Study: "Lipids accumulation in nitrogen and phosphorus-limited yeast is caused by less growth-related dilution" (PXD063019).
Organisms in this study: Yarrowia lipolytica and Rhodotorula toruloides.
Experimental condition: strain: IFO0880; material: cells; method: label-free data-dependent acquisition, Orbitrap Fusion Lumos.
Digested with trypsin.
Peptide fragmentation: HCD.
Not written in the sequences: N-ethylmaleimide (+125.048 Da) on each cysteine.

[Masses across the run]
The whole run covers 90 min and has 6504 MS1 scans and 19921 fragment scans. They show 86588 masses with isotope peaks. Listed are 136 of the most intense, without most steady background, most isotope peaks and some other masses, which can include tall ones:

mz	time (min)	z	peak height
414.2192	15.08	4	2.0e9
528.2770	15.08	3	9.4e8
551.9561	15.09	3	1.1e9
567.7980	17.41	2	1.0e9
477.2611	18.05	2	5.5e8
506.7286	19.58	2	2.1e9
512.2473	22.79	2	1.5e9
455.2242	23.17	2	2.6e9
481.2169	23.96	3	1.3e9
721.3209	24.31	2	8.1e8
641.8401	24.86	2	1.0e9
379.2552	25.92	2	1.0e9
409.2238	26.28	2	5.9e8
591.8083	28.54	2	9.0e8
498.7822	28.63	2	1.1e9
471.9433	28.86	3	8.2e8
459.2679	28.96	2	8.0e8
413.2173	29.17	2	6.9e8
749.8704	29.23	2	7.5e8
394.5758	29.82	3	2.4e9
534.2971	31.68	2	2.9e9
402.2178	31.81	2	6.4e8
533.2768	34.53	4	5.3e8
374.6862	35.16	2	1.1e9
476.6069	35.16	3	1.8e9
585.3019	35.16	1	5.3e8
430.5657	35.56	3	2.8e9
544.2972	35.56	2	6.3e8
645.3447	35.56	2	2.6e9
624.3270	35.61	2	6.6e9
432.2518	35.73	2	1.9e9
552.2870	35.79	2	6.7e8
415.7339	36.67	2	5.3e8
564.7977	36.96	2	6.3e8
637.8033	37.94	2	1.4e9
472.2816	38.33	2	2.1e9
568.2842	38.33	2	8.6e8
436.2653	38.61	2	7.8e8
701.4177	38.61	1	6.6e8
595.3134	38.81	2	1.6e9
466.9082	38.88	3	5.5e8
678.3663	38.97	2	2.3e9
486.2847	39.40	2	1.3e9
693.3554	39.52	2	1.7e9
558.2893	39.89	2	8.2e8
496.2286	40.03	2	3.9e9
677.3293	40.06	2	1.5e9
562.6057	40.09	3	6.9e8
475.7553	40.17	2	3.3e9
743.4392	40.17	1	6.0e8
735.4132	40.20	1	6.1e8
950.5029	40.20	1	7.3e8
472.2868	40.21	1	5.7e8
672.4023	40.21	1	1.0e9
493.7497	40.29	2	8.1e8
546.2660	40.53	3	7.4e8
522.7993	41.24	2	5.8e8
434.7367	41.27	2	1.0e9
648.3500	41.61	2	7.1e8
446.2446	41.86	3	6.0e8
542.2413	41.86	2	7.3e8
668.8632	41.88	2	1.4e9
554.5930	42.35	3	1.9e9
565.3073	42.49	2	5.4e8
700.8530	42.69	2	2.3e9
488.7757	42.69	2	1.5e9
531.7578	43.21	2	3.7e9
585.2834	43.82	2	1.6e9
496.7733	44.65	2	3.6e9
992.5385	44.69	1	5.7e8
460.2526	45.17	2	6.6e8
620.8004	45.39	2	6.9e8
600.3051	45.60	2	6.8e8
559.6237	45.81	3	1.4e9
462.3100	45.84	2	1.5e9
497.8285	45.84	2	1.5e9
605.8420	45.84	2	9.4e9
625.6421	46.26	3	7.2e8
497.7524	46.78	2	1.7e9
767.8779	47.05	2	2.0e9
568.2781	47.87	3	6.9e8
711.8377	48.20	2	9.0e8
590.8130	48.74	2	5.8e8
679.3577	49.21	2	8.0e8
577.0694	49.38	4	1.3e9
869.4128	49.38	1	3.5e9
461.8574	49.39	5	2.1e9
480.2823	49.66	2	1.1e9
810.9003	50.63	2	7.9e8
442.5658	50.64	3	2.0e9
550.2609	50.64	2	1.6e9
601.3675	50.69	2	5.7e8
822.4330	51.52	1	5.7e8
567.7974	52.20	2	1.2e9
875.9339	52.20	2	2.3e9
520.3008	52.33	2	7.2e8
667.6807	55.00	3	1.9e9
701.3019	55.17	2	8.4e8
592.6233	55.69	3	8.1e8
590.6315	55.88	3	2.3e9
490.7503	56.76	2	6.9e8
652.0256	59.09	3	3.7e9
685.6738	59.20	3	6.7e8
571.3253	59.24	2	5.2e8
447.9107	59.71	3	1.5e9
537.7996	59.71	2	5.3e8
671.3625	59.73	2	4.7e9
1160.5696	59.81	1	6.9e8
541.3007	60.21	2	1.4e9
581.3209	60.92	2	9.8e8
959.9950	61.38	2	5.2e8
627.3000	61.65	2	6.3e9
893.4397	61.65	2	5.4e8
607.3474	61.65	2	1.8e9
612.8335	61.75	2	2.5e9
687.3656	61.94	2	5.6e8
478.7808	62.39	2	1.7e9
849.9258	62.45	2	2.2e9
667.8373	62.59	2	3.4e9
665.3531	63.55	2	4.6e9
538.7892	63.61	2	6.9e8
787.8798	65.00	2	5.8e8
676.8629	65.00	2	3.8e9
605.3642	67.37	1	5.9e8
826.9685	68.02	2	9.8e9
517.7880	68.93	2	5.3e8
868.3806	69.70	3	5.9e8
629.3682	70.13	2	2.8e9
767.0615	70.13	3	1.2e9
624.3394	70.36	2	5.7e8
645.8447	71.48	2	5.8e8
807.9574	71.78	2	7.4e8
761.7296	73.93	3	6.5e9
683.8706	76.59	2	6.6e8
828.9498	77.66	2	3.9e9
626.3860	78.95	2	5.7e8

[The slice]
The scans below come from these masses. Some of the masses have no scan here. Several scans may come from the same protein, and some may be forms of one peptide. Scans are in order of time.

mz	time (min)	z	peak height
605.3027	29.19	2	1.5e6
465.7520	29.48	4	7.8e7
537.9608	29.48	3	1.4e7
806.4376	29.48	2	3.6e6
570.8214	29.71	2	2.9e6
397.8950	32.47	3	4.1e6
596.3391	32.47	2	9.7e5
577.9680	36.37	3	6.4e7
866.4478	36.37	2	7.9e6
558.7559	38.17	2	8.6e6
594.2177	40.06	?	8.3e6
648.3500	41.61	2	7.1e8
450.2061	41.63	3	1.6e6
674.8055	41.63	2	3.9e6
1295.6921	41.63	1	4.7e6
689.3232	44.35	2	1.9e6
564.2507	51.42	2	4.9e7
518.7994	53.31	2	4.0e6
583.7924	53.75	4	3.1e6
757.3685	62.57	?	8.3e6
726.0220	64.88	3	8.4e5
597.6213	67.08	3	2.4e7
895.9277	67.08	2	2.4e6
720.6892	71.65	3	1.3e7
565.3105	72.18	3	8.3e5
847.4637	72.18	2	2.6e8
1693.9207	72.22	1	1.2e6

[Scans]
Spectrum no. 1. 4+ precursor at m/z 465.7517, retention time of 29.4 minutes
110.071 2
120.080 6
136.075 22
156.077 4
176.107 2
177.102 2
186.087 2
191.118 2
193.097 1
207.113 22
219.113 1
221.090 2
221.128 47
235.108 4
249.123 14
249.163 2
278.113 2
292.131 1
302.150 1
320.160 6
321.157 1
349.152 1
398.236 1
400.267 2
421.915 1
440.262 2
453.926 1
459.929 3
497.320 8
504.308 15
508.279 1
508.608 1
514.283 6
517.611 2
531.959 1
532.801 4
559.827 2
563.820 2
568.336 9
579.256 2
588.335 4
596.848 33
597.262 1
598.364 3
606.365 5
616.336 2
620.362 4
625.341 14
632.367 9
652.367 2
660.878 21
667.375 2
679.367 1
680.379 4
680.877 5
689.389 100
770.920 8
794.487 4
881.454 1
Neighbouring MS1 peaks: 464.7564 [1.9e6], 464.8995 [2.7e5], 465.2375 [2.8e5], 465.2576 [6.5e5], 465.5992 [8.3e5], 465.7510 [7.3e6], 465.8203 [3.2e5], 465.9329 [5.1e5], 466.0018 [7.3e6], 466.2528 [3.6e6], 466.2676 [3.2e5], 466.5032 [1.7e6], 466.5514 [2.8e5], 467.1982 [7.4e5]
Ranked matches: {"TFAYGGAGQGRPVTPPRK": "80%", "AFTYGGAGQGRPVTPPRK": "15%"}
More than one peptide fits the precursor and some of the fragments.
Explained peaks (first sequence): 120.08 is Imm-F, 136.08 is Imm-Y, 186.09 is int(GQ), 191.12 is int(FA-CO), 193.10 is int(YG-CO), 207.11 is int(AY-CO), 219.11 is int(FA), 221.09 is int(YG), 221.13 is a2, 235.11 is int(AY), 249.12 is b2, 249.16 is y4^2+, 278.11 is int(YGG), 292.13 is int(AYG), 302.15 is b3-H2O, 320.16 is b3, 349.15 is int(AYGG), 398.24 is y11^3+, 400.27 is y3, 421.92 is y12^3+, 459.93 is y14^3+, 497.32 is y4, 504.31 is y9^2+, 514.28 is y15^3+, 559.83 is y10-NH3^2+, 568.34 is y10^2+, 579.26 is b6-H2O, 588.34 is y11-NH3^2+, 596.85 is y11^2+, 597.26 is b6, 598.36 is y5, 632.37 is y12^2+, 652.37 is y13-NH3^2+, 660.88 is y13^2+, 680.38 is y14-H2O^2+, 680.88 is y14-NH3^2+, 689.39 is y14^2+, 770.92 is y15^2+, 794.49 is y7

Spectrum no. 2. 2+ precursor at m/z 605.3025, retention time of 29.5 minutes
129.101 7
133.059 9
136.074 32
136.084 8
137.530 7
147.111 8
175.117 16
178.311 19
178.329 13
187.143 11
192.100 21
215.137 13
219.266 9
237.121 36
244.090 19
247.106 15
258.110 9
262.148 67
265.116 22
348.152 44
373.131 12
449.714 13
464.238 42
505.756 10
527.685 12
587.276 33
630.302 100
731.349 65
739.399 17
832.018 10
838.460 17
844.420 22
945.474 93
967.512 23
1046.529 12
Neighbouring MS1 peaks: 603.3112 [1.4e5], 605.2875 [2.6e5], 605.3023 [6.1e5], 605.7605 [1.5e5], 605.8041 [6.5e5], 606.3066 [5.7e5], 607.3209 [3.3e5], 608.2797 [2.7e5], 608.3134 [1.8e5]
Ranked matches: {"YTTLTPEQEK": "99%"}
Explained peaks: 129.10 is y1-H2O, 136.07 is Imm-Y, 147.11 is y1, 187.14 is int(TL-CO), 215.14 is int(TL), 237.12 is a2, 247.11 is b2-H2O, 265.12 is b2, 348.15 is b3-H2O, 464.24 is y8-H2O^2+, 630.30 is y5, 731.35 is y6, 844.42 is y7, 945.47 is y8, 1046.53 is y9

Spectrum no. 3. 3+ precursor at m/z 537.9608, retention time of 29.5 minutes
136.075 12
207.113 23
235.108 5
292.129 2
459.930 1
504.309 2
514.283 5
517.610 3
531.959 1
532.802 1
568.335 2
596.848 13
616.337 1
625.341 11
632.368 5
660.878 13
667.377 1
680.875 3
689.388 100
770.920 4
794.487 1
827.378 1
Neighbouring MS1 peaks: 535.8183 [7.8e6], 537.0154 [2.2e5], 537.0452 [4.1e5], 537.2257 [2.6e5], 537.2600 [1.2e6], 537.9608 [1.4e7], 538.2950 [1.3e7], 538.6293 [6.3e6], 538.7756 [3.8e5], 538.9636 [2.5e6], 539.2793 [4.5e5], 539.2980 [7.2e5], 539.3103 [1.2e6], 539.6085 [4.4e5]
Ranked matches: {"AYGGAGQGRPVTPPRK": "99%"}
Explained peaks: 136.08 is Imm-Y, 207.11 is a2, 235.11 is b2, 292.13 is b3, 459.93 is y14^3+, 504.31 is y9^2+, 514.28 is y15^3+, 531.96 is p-H2O^3+, 568.34 is y10^2+, 596.85 is y11^2+, 632.37 is y12^2+, 660.88 is y13^2+, 680.88 is y14-NH3^2+, 689.39 is y14^2+, 770.92 is y15^2+, 794.49 is y7

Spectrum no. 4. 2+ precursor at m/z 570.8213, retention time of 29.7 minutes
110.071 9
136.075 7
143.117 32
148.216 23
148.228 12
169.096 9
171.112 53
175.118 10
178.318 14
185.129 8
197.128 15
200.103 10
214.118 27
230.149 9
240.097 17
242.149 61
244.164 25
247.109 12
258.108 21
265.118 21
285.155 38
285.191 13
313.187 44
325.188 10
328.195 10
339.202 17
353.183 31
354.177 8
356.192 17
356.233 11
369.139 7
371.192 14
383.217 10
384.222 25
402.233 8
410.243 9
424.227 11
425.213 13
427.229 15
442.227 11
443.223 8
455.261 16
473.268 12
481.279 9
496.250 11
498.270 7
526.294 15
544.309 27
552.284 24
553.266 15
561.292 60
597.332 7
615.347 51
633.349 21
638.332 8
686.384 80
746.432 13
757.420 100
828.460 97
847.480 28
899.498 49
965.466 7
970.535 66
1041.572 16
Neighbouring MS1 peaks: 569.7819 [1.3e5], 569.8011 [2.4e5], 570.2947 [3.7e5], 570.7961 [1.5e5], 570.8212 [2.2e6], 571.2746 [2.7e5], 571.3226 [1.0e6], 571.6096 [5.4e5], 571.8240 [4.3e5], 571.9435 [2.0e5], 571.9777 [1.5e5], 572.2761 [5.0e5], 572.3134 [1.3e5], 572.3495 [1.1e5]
Ranked matches: {"VAAAAAAAAASAPK": "99%"}
Explained peaks: 143.12 is a2, 169.10 is int(AP), 171.11 is b2, 214.12 is int(AAA), 242.15 is b3, 244.16 is y2, 285.16 is int(AAAA), 285.19 is a4, 313.19 is b4, 384.22 is b5, 402.23 is y4, 455.26 is b6, 473.27 is y5, 526.29 is b7, 544.31 is y6, 597.33 is b8, 615.35 is y7, 686.38 is y8, 757.42 is y9, 828.46 is y10, 899.50 is y11, 970.54 is y12, 1041.57 is y13

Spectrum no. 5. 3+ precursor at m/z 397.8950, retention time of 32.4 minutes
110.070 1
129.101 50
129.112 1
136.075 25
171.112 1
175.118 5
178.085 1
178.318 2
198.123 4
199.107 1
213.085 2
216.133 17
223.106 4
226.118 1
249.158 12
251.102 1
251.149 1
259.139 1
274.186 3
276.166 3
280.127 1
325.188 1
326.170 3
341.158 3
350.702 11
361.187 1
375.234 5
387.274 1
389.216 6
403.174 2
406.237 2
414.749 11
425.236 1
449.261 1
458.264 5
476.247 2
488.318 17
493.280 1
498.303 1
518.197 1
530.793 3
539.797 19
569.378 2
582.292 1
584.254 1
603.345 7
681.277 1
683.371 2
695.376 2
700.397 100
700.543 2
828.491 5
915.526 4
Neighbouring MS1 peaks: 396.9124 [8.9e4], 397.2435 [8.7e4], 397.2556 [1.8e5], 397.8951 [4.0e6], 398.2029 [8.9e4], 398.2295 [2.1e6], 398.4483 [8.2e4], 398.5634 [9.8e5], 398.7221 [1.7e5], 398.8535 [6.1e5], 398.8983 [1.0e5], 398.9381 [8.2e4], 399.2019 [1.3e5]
Ranked matches: {"IYSKPDLVTR": "99%"}
Explained peaks: 129.11 is Imm-R, 136.08 is Imm-Y, 175.12 is y1, 198.12 is int(SK-H2O), 213.09 is int(PD), 216.13 is int(SK), 223.11 is int(YS-CO), 249.16 is a2, 251.10 is int(YS), 276.17 is y2, 326.17 is int(PDL), 350.70 is y6^2+, 375.23 is y3, 406.24 is y7-NH3^2+, 414.75 is y7^2+, 425.24 is int(PDLV), 449.26 is y8-H2O^2+, 458.26 is y8^2+, 476.25 is int(YSKP), 488.32 is y4, 530.79 is y9-H2O^2+, 539.80 is y9^2+, 603.35 is y5, 683.37 is y6-NH3, 700.40 is y6, 828.49 is y7, 915.53 is y8

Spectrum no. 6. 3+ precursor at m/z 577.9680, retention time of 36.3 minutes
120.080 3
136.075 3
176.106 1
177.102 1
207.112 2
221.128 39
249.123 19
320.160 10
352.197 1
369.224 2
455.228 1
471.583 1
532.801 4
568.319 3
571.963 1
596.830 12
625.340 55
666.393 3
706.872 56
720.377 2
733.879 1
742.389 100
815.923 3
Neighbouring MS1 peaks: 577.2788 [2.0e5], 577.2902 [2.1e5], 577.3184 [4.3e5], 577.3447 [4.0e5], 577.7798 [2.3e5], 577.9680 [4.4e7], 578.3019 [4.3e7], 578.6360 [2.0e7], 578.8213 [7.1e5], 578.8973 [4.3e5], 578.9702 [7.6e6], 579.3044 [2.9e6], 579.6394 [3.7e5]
Ranked matches: {"TFAYGGAGQGRPVTPPR": "99%"}
Explained peaks: 120.08 is Imm-F, 136.08 is Imm-Y, 221.13 is a2, 249.12 is b2, 320.16 is b3, 352.20 is y3-NH3, 369.22 is y3, 471.58 is y14^3+, 532.80 is y10^2+, 568.32 is y11^2+, 571.96 is p-H2O^3+, 596.83 is y12^2+, 625.34 is y13^2+, 666.39 is y6, 706.87 is y14^2+, 733.88 is y15-NH3^2+, 742.39 is y15^2+, 815.92 is y16^2+

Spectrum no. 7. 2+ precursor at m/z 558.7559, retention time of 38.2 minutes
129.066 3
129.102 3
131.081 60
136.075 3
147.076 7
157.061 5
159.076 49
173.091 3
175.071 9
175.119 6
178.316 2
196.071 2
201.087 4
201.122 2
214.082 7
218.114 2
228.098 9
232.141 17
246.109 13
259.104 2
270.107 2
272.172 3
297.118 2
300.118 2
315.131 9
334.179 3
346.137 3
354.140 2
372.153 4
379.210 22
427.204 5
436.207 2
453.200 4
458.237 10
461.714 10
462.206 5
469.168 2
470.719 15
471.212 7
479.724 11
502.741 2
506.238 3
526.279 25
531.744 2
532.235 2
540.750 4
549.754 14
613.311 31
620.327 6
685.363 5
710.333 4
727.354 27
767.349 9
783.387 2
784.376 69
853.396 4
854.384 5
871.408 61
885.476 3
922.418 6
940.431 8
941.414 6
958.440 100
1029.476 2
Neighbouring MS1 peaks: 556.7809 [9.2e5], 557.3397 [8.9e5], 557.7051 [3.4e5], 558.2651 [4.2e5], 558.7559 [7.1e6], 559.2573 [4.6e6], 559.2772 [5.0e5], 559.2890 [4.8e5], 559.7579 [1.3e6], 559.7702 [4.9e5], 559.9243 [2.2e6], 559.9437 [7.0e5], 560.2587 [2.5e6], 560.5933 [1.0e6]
Ranked matches: {"SASSGNSFFGR": "99%"}
Explained peaks: 131.08 is a2, 147.08 is int(SS-CO), 157.06 is int(SS-H2O), 159.08 is b2, 175.07 is int(SS), 175.12 is y1, 218.11 is a3, 228.10 is b3-H2O, 232.14 is y2, 246.11 is b3, 259.10 is int(SGN), 315.13 is b4-H2O, 346.14 is int(SSGN), 372.15 is b5-H2O, 379.21 is y3, 427.20 is y8-H2O^2+, 436.21 is y8^2+, 470.72 is y9-H2O^2+, 471.21 is y9-NH3^2+, 479.72 is y9^2+, 506.24 is y10-H2O^2+, 526.28 is y4, 549.75 is p-H2O^2+, 613.31 is y5, 710.33 is y6-NH3, 727.35 is y6, 767.35 is y7-NH3, 784.38 is y7, 853.40 is y8-H2O, 854.38 is y8-NH3, 871.41 is y8, 940.43 is y9-H2O, 941.41 is y9-NH3, 958.44 is y9, 1029.48 is y10

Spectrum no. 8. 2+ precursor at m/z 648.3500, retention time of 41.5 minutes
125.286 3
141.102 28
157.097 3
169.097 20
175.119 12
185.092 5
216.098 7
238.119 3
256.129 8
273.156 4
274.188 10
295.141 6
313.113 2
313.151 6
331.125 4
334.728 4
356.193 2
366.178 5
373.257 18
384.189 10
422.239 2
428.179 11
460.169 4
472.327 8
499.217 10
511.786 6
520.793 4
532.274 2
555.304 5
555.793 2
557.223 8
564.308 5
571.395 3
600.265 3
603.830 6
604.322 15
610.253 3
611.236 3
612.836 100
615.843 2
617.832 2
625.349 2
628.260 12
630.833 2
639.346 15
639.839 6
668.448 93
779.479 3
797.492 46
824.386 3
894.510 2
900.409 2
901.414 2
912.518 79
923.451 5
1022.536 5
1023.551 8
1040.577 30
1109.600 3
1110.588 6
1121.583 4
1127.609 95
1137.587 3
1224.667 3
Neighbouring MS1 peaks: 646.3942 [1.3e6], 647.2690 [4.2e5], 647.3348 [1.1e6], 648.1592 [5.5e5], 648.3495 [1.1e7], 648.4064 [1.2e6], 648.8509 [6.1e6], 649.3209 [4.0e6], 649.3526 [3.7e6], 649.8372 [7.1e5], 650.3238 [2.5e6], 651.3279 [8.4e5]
Ranked matches: {"APSQDEPVVVVR": "99%"}
Explained peaks: 141.10 is a2, 157.10 is int(PS-CO), 169.10 is b2, 175.12 is y1, 185.09 is int(PS), 216.10 is int(SQ), 238.12 is b3-H2O, 256.13 is b3, 274.19 is y2, 295.14 is int(PSQ-H2O), 313.11 is int(SQD-H2O), 313.15 is int(PSQ), 331.13 is int(SQD), 334.73 is y6^2+, 356.19 is a4, 366.18 is b4-H2O, 373.26 is y3, 384.19 is b4, 428.18 is int(PSQD), 460.17 is int(SQDE), 472.33 is y4, 499.22 is b5, 511.79 is y9-H2O^2+, 520.79 is y9^2+, 555.30 is y10-H2O^2+, 555.79 is y10-NH3^2+, 557.22 is int(PSQDE), 564.31 is y10^2+, 571.40 is y5, 600.27 is a6, 603.83 is y11-H2O^2+, 604.32 is y11-NH3^2+, 610.25 is b6-H2O, 611.24 is b6-NH3, 612.84 is y11^2+, 628.26 is b6, 639.35 is p-H2O^2+, 639.84 is p-NH3^2+, 668.45 is y6, 779.48 is y7-H2O, 797.49 is y7, 824.39 is b8, 894.51 is y8-H2O, 912.52 is y8, 923.45 is b9, 1023.55 is y9-NH3, 1040.58 is y9, 1109.60 is y10-H2O, 1110.59 is y10-NH3, 1121.58 is b11, 1127.61 is y10, 1224.67 is y11

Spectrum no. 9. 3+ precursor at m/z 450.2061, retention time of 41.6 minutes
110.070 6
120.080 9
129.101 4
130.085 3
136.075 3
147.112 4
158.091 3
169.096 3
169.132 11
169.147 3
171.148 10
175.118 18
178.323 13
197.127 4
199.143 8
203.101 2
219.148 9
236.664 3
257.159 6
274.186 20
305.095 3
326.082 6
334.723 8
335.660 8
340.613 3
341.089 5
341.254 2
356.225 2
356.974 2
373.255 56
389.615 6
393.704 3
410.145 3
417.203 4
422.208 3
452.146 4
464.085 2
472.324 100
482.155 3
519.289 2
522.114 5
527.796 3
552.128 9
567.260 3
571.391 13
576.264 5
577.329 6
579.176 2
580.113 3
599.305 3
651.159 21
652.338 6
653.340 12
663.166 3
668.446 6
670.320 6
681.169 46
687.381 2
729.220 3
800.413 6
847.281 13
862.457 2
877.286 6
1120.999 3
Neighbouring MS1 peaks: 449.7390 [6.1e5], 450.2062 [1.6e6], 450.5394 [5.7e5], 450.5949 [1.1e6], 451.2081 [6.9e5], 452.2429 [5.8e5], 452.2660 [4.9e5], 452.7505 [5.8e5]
Relative to scan 8, this peptide measures about 52.91 Da heavier. The peaks in common include that scan's b2, y1, y2, y3, y4, y5, y6 and y6^2+. Moved by the same mass: scan 8's b5 to 552.13, b6 to 681.17, b8 to 877.29.
Ranked matches: {"APSQDEPVVVVR with an iron(III) ion in place of three protons (+52.911 Da) (unlocalised)": "90%"}
Explained peaks: 158.09 is y1-NH3, 169.10 is b2, 169.13 is int(PV-CO), 171.15 is int(VV-CO), 175.12 is y1, 197.13 is int(PV), 199.14 is int(VV), 236.66 is y4^2+, 257.16 is y2-NH3, 274.19 is y2, 334.72 is y6^2+, 356.23 is y3-NH3, 373.26 is y3, 472.32 is y4, 552.13 is b5, 571.39 is y5, 663.17 is b6-H2O, 668.45 is y6, 681.17 is b6, 877.29 is b8

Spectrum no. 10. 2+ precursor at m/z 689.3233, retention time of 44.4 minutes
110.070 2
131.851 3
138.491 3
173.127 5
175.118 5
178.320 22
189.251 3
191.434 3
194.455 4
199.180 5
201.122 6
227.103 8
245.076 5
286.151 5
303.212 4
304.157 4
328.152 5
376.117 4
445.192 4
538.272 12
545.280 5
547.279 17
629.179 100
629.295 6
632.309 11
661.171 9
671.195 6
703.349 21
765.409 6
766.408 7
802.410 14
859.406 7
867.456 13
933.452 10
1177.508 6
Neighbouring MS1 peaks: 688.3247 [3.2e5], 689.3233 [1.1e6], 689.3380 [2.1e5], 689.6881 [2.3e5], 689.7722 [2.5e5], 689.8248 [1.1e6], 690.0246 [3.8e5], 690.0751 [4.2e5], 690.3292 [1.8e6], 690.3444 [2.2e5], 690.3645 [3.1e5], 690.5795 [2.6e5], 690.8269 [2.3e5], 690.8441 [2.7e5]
Ranked matches: {"SLDEMVASAQGNR": "99%"}
Explained peaks: 173.13 is a2, 175.12 is y1, 201.12 is b2, 376.12 is int(DEM), 445.19 is b4, 545.28 is y5, 632.31 is y6, 703.35 is y7, 802.41 is y8, 933.45 is y9, 1177.51 is y11

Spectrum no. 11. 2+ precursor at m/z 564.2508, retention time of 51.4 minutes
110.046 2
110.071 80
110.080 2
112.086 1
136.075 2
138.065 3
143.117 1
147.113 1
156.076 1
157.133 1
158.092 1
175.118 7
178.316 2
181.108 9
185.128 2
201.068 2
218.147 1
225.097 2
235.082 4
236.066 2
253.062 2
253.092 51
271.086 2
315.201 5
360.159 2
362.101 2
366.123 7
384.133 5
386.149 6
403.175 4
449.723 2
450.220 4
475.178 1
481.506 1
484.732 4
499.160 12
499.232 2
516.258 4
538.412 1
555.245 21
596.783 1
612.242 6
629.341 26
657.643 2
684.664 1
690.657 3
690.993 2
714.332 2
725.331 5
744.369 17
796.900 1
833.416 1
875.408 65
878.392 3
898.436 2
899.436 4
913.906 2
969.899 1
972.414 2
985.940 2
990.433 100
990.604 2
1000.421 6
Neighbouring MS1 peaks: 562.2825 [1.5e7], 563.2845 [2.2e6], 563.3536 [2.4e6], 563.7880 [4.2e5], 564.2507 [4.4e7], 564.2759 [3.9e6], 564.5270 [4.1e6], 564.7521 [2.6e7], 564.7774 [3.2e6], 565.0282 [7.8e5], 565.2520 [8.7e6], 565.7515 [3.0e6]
Ranked matches: {"HDMDLICR": "99%"}
Explained peaks: 110.07 is Imm-H, 112.09 is Imm-R-NH3, 158.09 is y1-NH3, 175.12 is y1, 225.10 is a2, 235.08 is b2-H2O, 253.09 is b2, 360.16 is int(MDL), 362.10 is int(DMD), 366.12 is b3-H2O, 384.13 is b3, 386.15 is y2-NH3, 403.18 is y2, 499.16 is b4, 499.23 is y3-NH3, 516.26 is y3, 555.25 is p-H2O^2+, 612.24 is b5, 629.34 is y4, 725.33 is b6, 744.37 is y5, 875.41 is y6, 990.43 is y7

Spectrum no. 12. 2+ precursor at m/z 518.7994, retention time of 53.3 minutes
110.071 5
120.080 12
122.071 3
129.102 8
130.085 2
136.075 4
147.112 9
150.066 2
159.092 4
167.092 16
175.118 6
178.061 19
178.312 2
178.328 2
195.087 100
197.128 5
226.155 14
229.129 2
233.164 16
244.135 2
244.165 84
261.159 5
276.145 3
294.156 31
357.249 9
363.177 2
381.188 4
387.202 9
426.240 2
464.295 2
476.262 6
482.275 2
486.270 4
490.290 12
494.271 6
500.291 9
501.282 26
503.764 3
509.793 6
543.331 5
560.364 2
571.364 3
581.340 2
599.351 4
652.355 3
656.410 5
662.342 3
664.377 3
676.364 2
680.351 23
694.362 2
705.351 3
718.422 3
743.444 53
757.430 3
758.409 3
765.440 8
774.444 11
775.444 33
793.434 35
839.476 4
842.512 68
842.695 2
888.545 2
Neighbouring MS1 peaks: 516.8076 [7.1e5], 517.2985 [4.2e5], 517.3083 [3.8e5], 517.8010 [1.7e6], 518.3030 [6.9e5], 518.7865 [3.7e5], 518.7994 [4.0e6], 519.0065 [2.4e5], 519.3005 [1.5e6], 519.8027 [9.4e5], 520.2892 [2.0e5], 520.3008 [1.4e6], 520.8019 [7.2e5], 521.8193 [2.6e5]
Ranked matches: {"GHVSLWLPK": "99%"}
Explained peaks: 110.07 is Imm-H, 129.10 is y1-H2O, 130.09 is y1-NH3, 147.11 is y1, 159.09 is Imm-W, 167.09 is a2, 195.09 is b2, 226.16 is y2-H2O, 244.17 is y2, 276.15 is b3-H2O, 294.16 is b3, 357.25 is y3, 363.18 is b4-H2O, 381.19 is b4, 387.20 is int(SLW), 476.26 is b5-H2O, 486.27 is int(VSLW), 490.29 is y8^2+, 494.27 is b5, 509.79 is p-H2O^2+, 543.33 is y4, 652.36 is a6, 656.41 is y5, 662.34 is b6-H2O, 680.35 is b6, 743.44 is y6, 765.44 is a7, 793.43 is b7, 842.51 is y7

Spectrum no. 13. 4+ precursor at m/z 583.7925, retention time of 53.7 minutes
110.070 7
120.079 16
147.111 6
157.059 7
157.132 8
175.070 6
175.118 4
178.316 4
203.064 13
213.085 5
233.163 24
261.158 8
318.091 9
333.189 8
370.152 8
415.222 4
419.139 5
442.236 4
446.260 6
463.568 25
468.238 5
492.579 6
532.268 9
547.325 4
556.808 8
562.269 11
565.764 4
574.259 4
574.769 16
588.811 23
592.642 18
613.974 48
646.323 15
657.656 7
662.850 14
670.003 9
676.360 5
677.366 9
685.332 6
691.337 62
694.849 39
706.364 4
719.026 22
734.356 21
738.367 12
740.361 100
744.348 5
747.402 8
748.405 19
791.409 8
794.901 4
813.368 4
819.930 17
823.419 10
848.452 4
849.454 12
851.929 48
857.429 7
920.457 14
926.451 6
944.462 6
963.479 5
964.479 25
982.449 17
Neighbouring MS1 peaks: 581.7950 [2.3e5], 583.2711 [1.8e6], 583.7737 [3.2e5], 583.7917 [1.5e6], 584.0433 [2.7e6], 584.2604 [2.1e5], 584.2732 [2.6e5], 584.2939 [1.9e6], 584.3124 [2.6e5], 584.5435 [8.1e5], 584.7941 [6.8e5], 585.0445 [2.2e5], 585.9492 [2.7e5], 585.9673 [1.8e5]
Ranked matches: {"IFTMHGGLSPDLQSM[Oxidation]EQIRR": "99%"}
Explained peaks: 110.07 is Imm-H, 120.08 is Imm-F, 175.12 is y1, 213.09 is int(PD), 233.16 is a2, 261.16 is b2, 370.15 is int(TMH), 463.57 is y11^3+, 468.24 is y7^2+, 492.58 is y12^3+, 532.27 is y8^2+, 556.81 is y9-CH4SO^2+, 588.81 is y9^2+, 613.97 is y16^3+, 646.32 is y10^2+, 657.66 is y17^3+, 662.85 is y11-CH4SO^2+, 691.34 is y18^3+, 694.85 is y11^2+, 706.36 is y12-CH4SO^2+, 738.37 is y12^2+, 740.36 is y19^3+, 744.35 is b7, 794.90 is y13^2+, 819.93 is y15-CH4SO^2+, 823.42 is y14^2+, 851.93 is y15^2+, 857.43 is b8, 920.46 is y16^2+, 926.45 is b9-H2O, 944.46 is b9
Likely also present: SDDTAETLWK, charge 2, m/z 583.27; its peaks: 147.11 is y1, 203.06 is b2, 318.09 is b3, 333.19 is y2, 419.14 is b4, 547.33 is y4, 676.36 is y5, 747.40 is y6, 848.45 is y7, 963.48 is y8

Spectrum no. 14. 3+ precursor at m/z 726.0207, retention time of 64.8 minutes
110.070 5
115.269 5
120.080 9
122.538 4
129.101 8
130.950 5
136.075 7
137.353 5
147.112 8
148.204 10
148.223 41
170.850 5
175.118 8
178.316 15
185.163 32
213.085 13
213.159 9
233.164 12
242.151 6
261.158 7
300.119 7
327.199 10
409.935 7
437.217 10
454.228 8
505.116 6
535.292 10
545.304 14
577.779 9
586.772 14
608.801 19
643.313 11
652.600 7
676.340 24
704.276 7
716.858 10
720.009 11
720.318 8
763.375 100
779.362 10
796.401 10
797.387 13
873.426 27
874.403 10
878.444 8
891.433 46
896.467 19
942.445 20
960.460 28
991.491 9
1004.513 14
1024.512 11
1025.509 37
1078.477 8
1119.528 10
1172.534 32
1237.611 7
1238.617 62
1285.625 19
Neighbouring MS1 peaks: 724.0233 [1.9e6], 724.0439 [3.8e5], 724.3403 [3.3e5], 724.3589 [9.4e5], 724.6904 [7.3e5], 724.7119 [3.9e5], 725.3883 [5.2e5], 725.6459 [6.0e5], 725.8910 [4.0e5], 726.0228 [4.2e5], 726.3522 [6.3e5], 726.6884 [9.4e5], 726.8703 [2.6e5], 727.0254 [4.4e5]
Ranked matches: {"IFTM[Oxidation]HGGLSPDLQSMEQIR": "99%"}
Explained peaks: 110.07 is Imm-H, 120.08 is Imm-F, 175.12 is y1, 213.09 is int(PD), 233.16 is a2, 261.16 is b2, 300.12 is int(SPD), 437.22 is b8^2+, 454.23 is int(PDLQ), 545.30 is y4, 586.77 is b11^2+, 608.80 is y10^2+, 643.31 is b12^2+, 676.34 is y5, 720.01 is p-H2O^3+, 763.38 is y6, 873.43 is b8, 874.40 is y7-NH3, 891.43 is y7, 942.45 is b9-H2O, 960.46 is b9, 1004.51 is y8, 1119.53 is y9, 1172.53 is b11, 1285.63 is b12

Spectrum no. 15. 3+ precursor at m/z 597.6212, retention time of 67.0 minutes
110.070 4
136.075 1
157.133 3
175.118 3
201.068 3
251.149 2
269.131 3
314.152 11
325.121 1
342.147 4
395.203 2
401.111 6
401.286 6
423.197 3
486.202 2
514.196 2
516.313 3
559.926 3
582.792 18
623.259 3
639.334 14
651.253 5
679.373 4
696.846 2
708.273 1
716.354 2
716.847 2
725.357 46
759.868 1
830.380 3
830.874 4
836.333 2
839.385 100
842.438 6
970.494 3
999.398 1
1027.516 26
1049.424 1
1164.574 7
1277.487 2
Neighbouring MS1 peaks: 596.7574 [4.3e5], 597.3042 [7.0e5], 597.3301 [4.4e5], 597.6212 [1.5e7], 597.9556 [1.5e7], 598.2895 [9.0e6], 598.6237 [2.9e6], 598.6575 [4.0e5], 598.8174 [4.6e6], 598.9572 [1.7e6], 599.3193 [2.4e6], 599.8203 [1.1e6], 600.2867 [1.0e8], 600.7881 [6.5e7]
Ranked matches: {"ICGDIHGQYYDLLR": "99%"}
Explained peaks: 110.07 is Imm-H, 136.08 is Imm-Y, 175.12 is y1, 251.15 is int(IH), 314.15 is a2, 342.15 is b2, 401.11 is int(CGD), 401.29 is y3, 423.20 is int(GDIH), 486.20 is a4, 514.20 is b4, 516.31 is y4, 559.93 is y13^3+, 582.79 is y9^2+, 639.33 is y10^2+, 679.37 is y5, 696.85 is y11^2+, 716.35 is y12-H2O^2+, 716.85 is y12-NH3^2+, 725.36 is y12^2+, 830.38 is y13-H2O^2+, 830.87 is y13-NH3^2+, 839.39 is y13^2+, 842.44 is y6, 970.49 is y7, 1027.52 is y8, 1164.57 is y9

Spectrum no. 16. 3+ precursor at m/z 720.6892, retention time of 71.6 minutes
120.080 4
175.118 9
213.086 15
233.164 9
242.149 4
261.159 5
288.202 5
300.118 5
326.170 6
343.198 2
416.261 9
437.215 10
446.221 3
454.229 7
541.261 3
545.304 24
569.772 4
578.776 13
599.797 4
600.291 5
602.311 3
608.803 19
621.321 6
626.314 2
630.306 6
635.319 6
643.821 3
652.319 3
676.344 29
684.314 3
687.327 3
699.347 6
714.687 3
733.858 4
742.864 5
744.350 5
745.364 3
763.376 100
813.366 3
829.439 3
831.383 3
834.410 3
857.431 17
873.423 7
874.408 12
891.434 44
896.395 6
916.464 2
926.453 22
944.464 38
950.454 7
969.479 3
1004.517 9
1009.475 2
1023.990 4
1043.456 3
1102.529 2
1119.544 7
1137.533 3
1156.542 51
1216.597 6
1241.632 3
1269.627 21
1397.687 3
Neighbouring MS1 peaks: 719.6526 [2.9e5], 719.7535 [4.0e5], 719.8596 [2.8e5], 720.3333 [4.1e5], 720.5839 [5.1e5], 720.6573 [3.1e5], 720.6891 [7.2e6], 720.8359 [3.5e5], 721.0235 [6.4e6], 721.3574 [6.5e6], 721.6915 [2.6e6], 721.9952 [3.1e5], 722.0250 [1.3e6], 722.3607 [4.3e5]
Against scan 14, this peptide measures about 15.99 Da lighter. Shared peaks include scan 14's y1, y4, y5, y6, y7, y8, y9 and y10^2+. Shifted by that mass, divided by the ion's charge: scan 14's b8 to 857.43, b9 to 944.46, b11 to 1156.54, b11^2+ to 578.78, b12 to 1269.63.
Ranked matches: {"IFTMHGGLSPDLQSMEQIR": "99%"}
Explained peaks: 120.08 is Imm-F, 175.12 is y1, 213.09 is int(PD), 233.16 is a2, 242.15 is int(LQ), 261.16 is b2, 288.20 is y2, 300.12 is int(SPD), 326.17 is int(PDL), 416.26 is y3, 437.22 is y7-H2O^2+, 446.22 is y7^2+, 454.23 is int(PDLQ), 541.26 is int(PDLQS), 545.30 is y4, 569.77 is b11-H2O^2+, 578.78 is b11^2+, 599.80 is y10-H2O^2+, 600.29 is y10-NH3^2+, 602.31 is a5, 608.80 is y10^2+, 626.31 is b12-H2O^2+, 630.31 is b5, 635.32 is b12^2+, 652.32 is y11^2+, 676.34 is y5, 687.33 is b6, 699.35 is b13^2+, 714.69 is p-H2O^3+, 733.86 is b14-H2O^2+, 742.86 is b14^2+, 744.35 is b7, 745.36 is y6-H2O, 763.38 is y6, 829.44 is a8, 834.41 is y15^2+, 857.43 is b8, 873.42 is y7-H2O, 874.41 is y7-NH3, 891.43 is y7, 916.46 is a9, 926.45 is b9-H2O, 944.46 is b9, 950.45 is y17^2+, 1004.52 is y8, 1023.99 is y18^2+, 1119.54 is y9, 1156.54 is b11, 1216.60 is y10, 1241.63 is a12, 1269.63 is b12, 1397.69 is b13

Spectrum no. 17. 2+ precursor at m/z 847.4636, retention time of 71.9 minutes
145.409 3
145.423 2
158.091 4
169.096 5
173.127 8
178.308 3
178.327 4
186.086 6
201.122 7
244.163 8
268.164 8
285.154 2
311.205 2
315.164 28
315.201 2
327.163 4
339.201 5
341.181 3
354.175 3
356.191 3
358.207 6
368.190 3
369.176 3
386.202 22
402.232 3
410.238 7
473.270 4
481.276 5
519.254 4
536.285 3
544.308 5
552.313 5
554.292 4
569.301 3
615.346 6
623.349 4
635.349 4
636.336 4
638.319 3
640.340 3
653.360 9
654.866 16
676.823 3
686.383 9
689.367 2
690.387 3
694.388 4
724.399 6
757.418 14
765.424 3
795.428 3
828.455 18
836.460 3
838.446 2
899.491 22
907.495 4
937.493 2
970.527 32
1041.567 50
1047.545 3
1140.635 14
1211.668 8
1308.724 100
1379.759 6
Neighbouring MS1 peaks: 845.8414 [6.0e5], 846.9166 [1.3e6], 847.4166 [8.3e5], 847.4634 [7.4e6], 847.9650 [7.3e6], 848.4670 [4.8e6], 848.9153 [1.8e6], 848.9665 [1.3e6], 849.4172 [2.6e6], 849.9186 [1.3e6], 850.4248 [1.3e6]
Against scan 4, the neutral mass is about 553.28 Da heavier. Recurring here: scan 4's y6, y7, y8, y9, y10, y11, y12 and y13. Moved by the same mass: that scan's b2 to 724.40 (b8 here), b3 to 795.43 (b9 here).
Ranked matches: {"SLNAPAVAAAAAAAAASAPK": "99%"}
Explained peaks: 158.09 is int(NA-CO), 169.10 is int(AP), 173.13 is a2, 186.09 is int(NA), 201.12 is b2, 244.16 is y2, 268.16 is int(PAV), 285.15 is int(AAAA), 315.16 is b3, 315.20 is y3, 327.16 is int(ASAP), 339.20 is int(APAV), 354.18 is int(NAPA), 358.21 is a4, 368.19 is b4-H2O, 369.18 is b4-NH3, 386.20 is b4, 402.23 is y4, 410.24 is int(PAVAA), 473.27 is y5, 481.28 is int(PAVAAA), 536.29 is b6-H2O, 544.31 is y6, 554.29 is b6, 615.35 is y7, 635.35 is b7-H2O, 636.34 is b7-NH3, 653.36 is b7, 654.87 is y16^2+, 686.38 is y8, 690.39 is y17^2+, 724.40 is b8, 757.42 is y9, 795.43 is b9, 828.46 is y10, 899.49 is y11, 970.53 is y12, 1041.57 is y13, 1140.64 is y14, 1211.67 is y15, 1308.72 is y16, 1379.76 is y17

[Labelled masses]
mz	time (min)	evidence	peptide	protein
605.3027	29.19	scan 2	YTTLTPEQEK	NIP1
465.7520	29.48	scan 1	TFAYGGAGQGRPVTPPRK (uncertain)	Serine/threonine-protein phosphatase (A0A061BFT5), if the peptide is right
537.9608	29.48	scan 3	AYGGAGQGRPVTPPRK	Serine/threonine-protein phosphatase (A0A061BFT5)
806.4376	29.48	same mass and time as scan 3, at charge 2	AYGGAGQGRPVTPPRK	Serine/threonine-protein phosphatase (A0A061BFT5)
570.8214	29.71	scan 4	VAAAAAAAAASAPK	NIP1
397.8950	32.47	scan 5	IYSKPDLVTR	NIP1
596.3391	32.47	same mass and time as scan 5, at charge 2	IYSKPDLVTR	NIP1
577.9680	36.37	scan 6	TFAYGGAGQGRPVTPPR	Serine/threonine-protein phosphatase (A0A061BFT5)
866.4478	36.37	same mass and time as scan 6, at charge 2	TFAYGGAGQGRPVTPPR	Serine/threonine-protein phosphatase (A0A061BFT5)
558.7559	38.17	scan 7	SASSGNSFFGR	Proteophosphoglycan ppg4 (A0A0K3C826)
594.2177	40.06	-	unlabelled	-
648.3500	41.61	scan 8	APSQDEPVVVVR	NIP1
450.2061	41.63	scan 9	APSQDEPVVVVR plus an iron(III) ion in place of three protons (+52.911 Da), site not determined	NIP1
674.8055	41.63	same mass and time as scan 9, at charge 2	APSQDEPVVVVR with an iron(III) ion in place of three protons (+52.911 Da) (unlocalised)	NIP1
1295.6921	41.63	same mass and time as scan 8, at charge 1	APSQDEPVVVVR	NIP1
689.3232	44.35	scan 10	SLDEMVASAQGNR	NIP1
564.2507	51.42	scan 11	HDMDLICR	Serine/threonine-protein phosphatase (A0A061BFT5)
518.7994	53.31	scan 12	GHVSLWLPK	Proteophosphoglycan ppg4 (A0A0K3C826)
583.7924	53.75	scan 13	IFTMHGGLSPDLQSM[Oxidation]EQIRR	Serine/threonine-protein phosphatase (A0A061BFT5)
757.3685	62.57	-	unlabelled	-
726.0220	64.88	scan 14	IFTM[Oxidation]HGGLSPDLQSMEQIR	Serine/threonine-protein phosphatase (A0A061BFT5)
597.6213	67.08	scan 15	ICGDIHGQYYDLLR	Serine/threonine-protein phosphatase (A0A061BFT5)
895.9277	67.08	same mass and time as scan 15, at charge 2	ICGDIHGQYYDLLR	Serine/threonine-protein phosphatase (A0A061BFT5)
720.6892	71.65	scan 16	IFTMHGGLSPDLQSMEQIR	Serine/threonine-protein phosphatase (A0A061BFT5)
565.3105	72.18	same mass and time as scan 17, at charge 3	SLNAPAVAAAAAAAAASAPK	NIP1
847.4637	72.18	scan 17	SLNAPAVAAAAAAAAASAPK	NIP1
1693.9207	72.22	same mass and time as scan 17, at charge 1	SLNAPAVAAAAAAAAASAPK	NIP1

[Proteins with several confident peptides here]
- Scans 2, 4, 5, 8, 9, 10 and 17: 6 peptides of Eukaryotic translation initiation factor 3 subunit C (NIP1, A0A2T0AEI7). These scans cover residues 96-108, 150-169, 311-322, 391-400 and 540-549 of its 834 residues.
- Scans 3, 6, 11, 13, 14, 15 and 16: 6 peptides of Serine/threonine-protein phosphatase (AAT19DRAFT_11453, A0A061BFT5). These scans cover residues 62-75, 170-189, 240-247 and 305-322 of its 328 residues. Scan 1 may belong here too.
- Scans 7 and 12: 2 peptides of Proteophosphoglycan ppg4 (FGENESH: predicted gene_1.511, A0A0K3C826). These scans cover residues 37-47 and 82-90 of its 483 residues.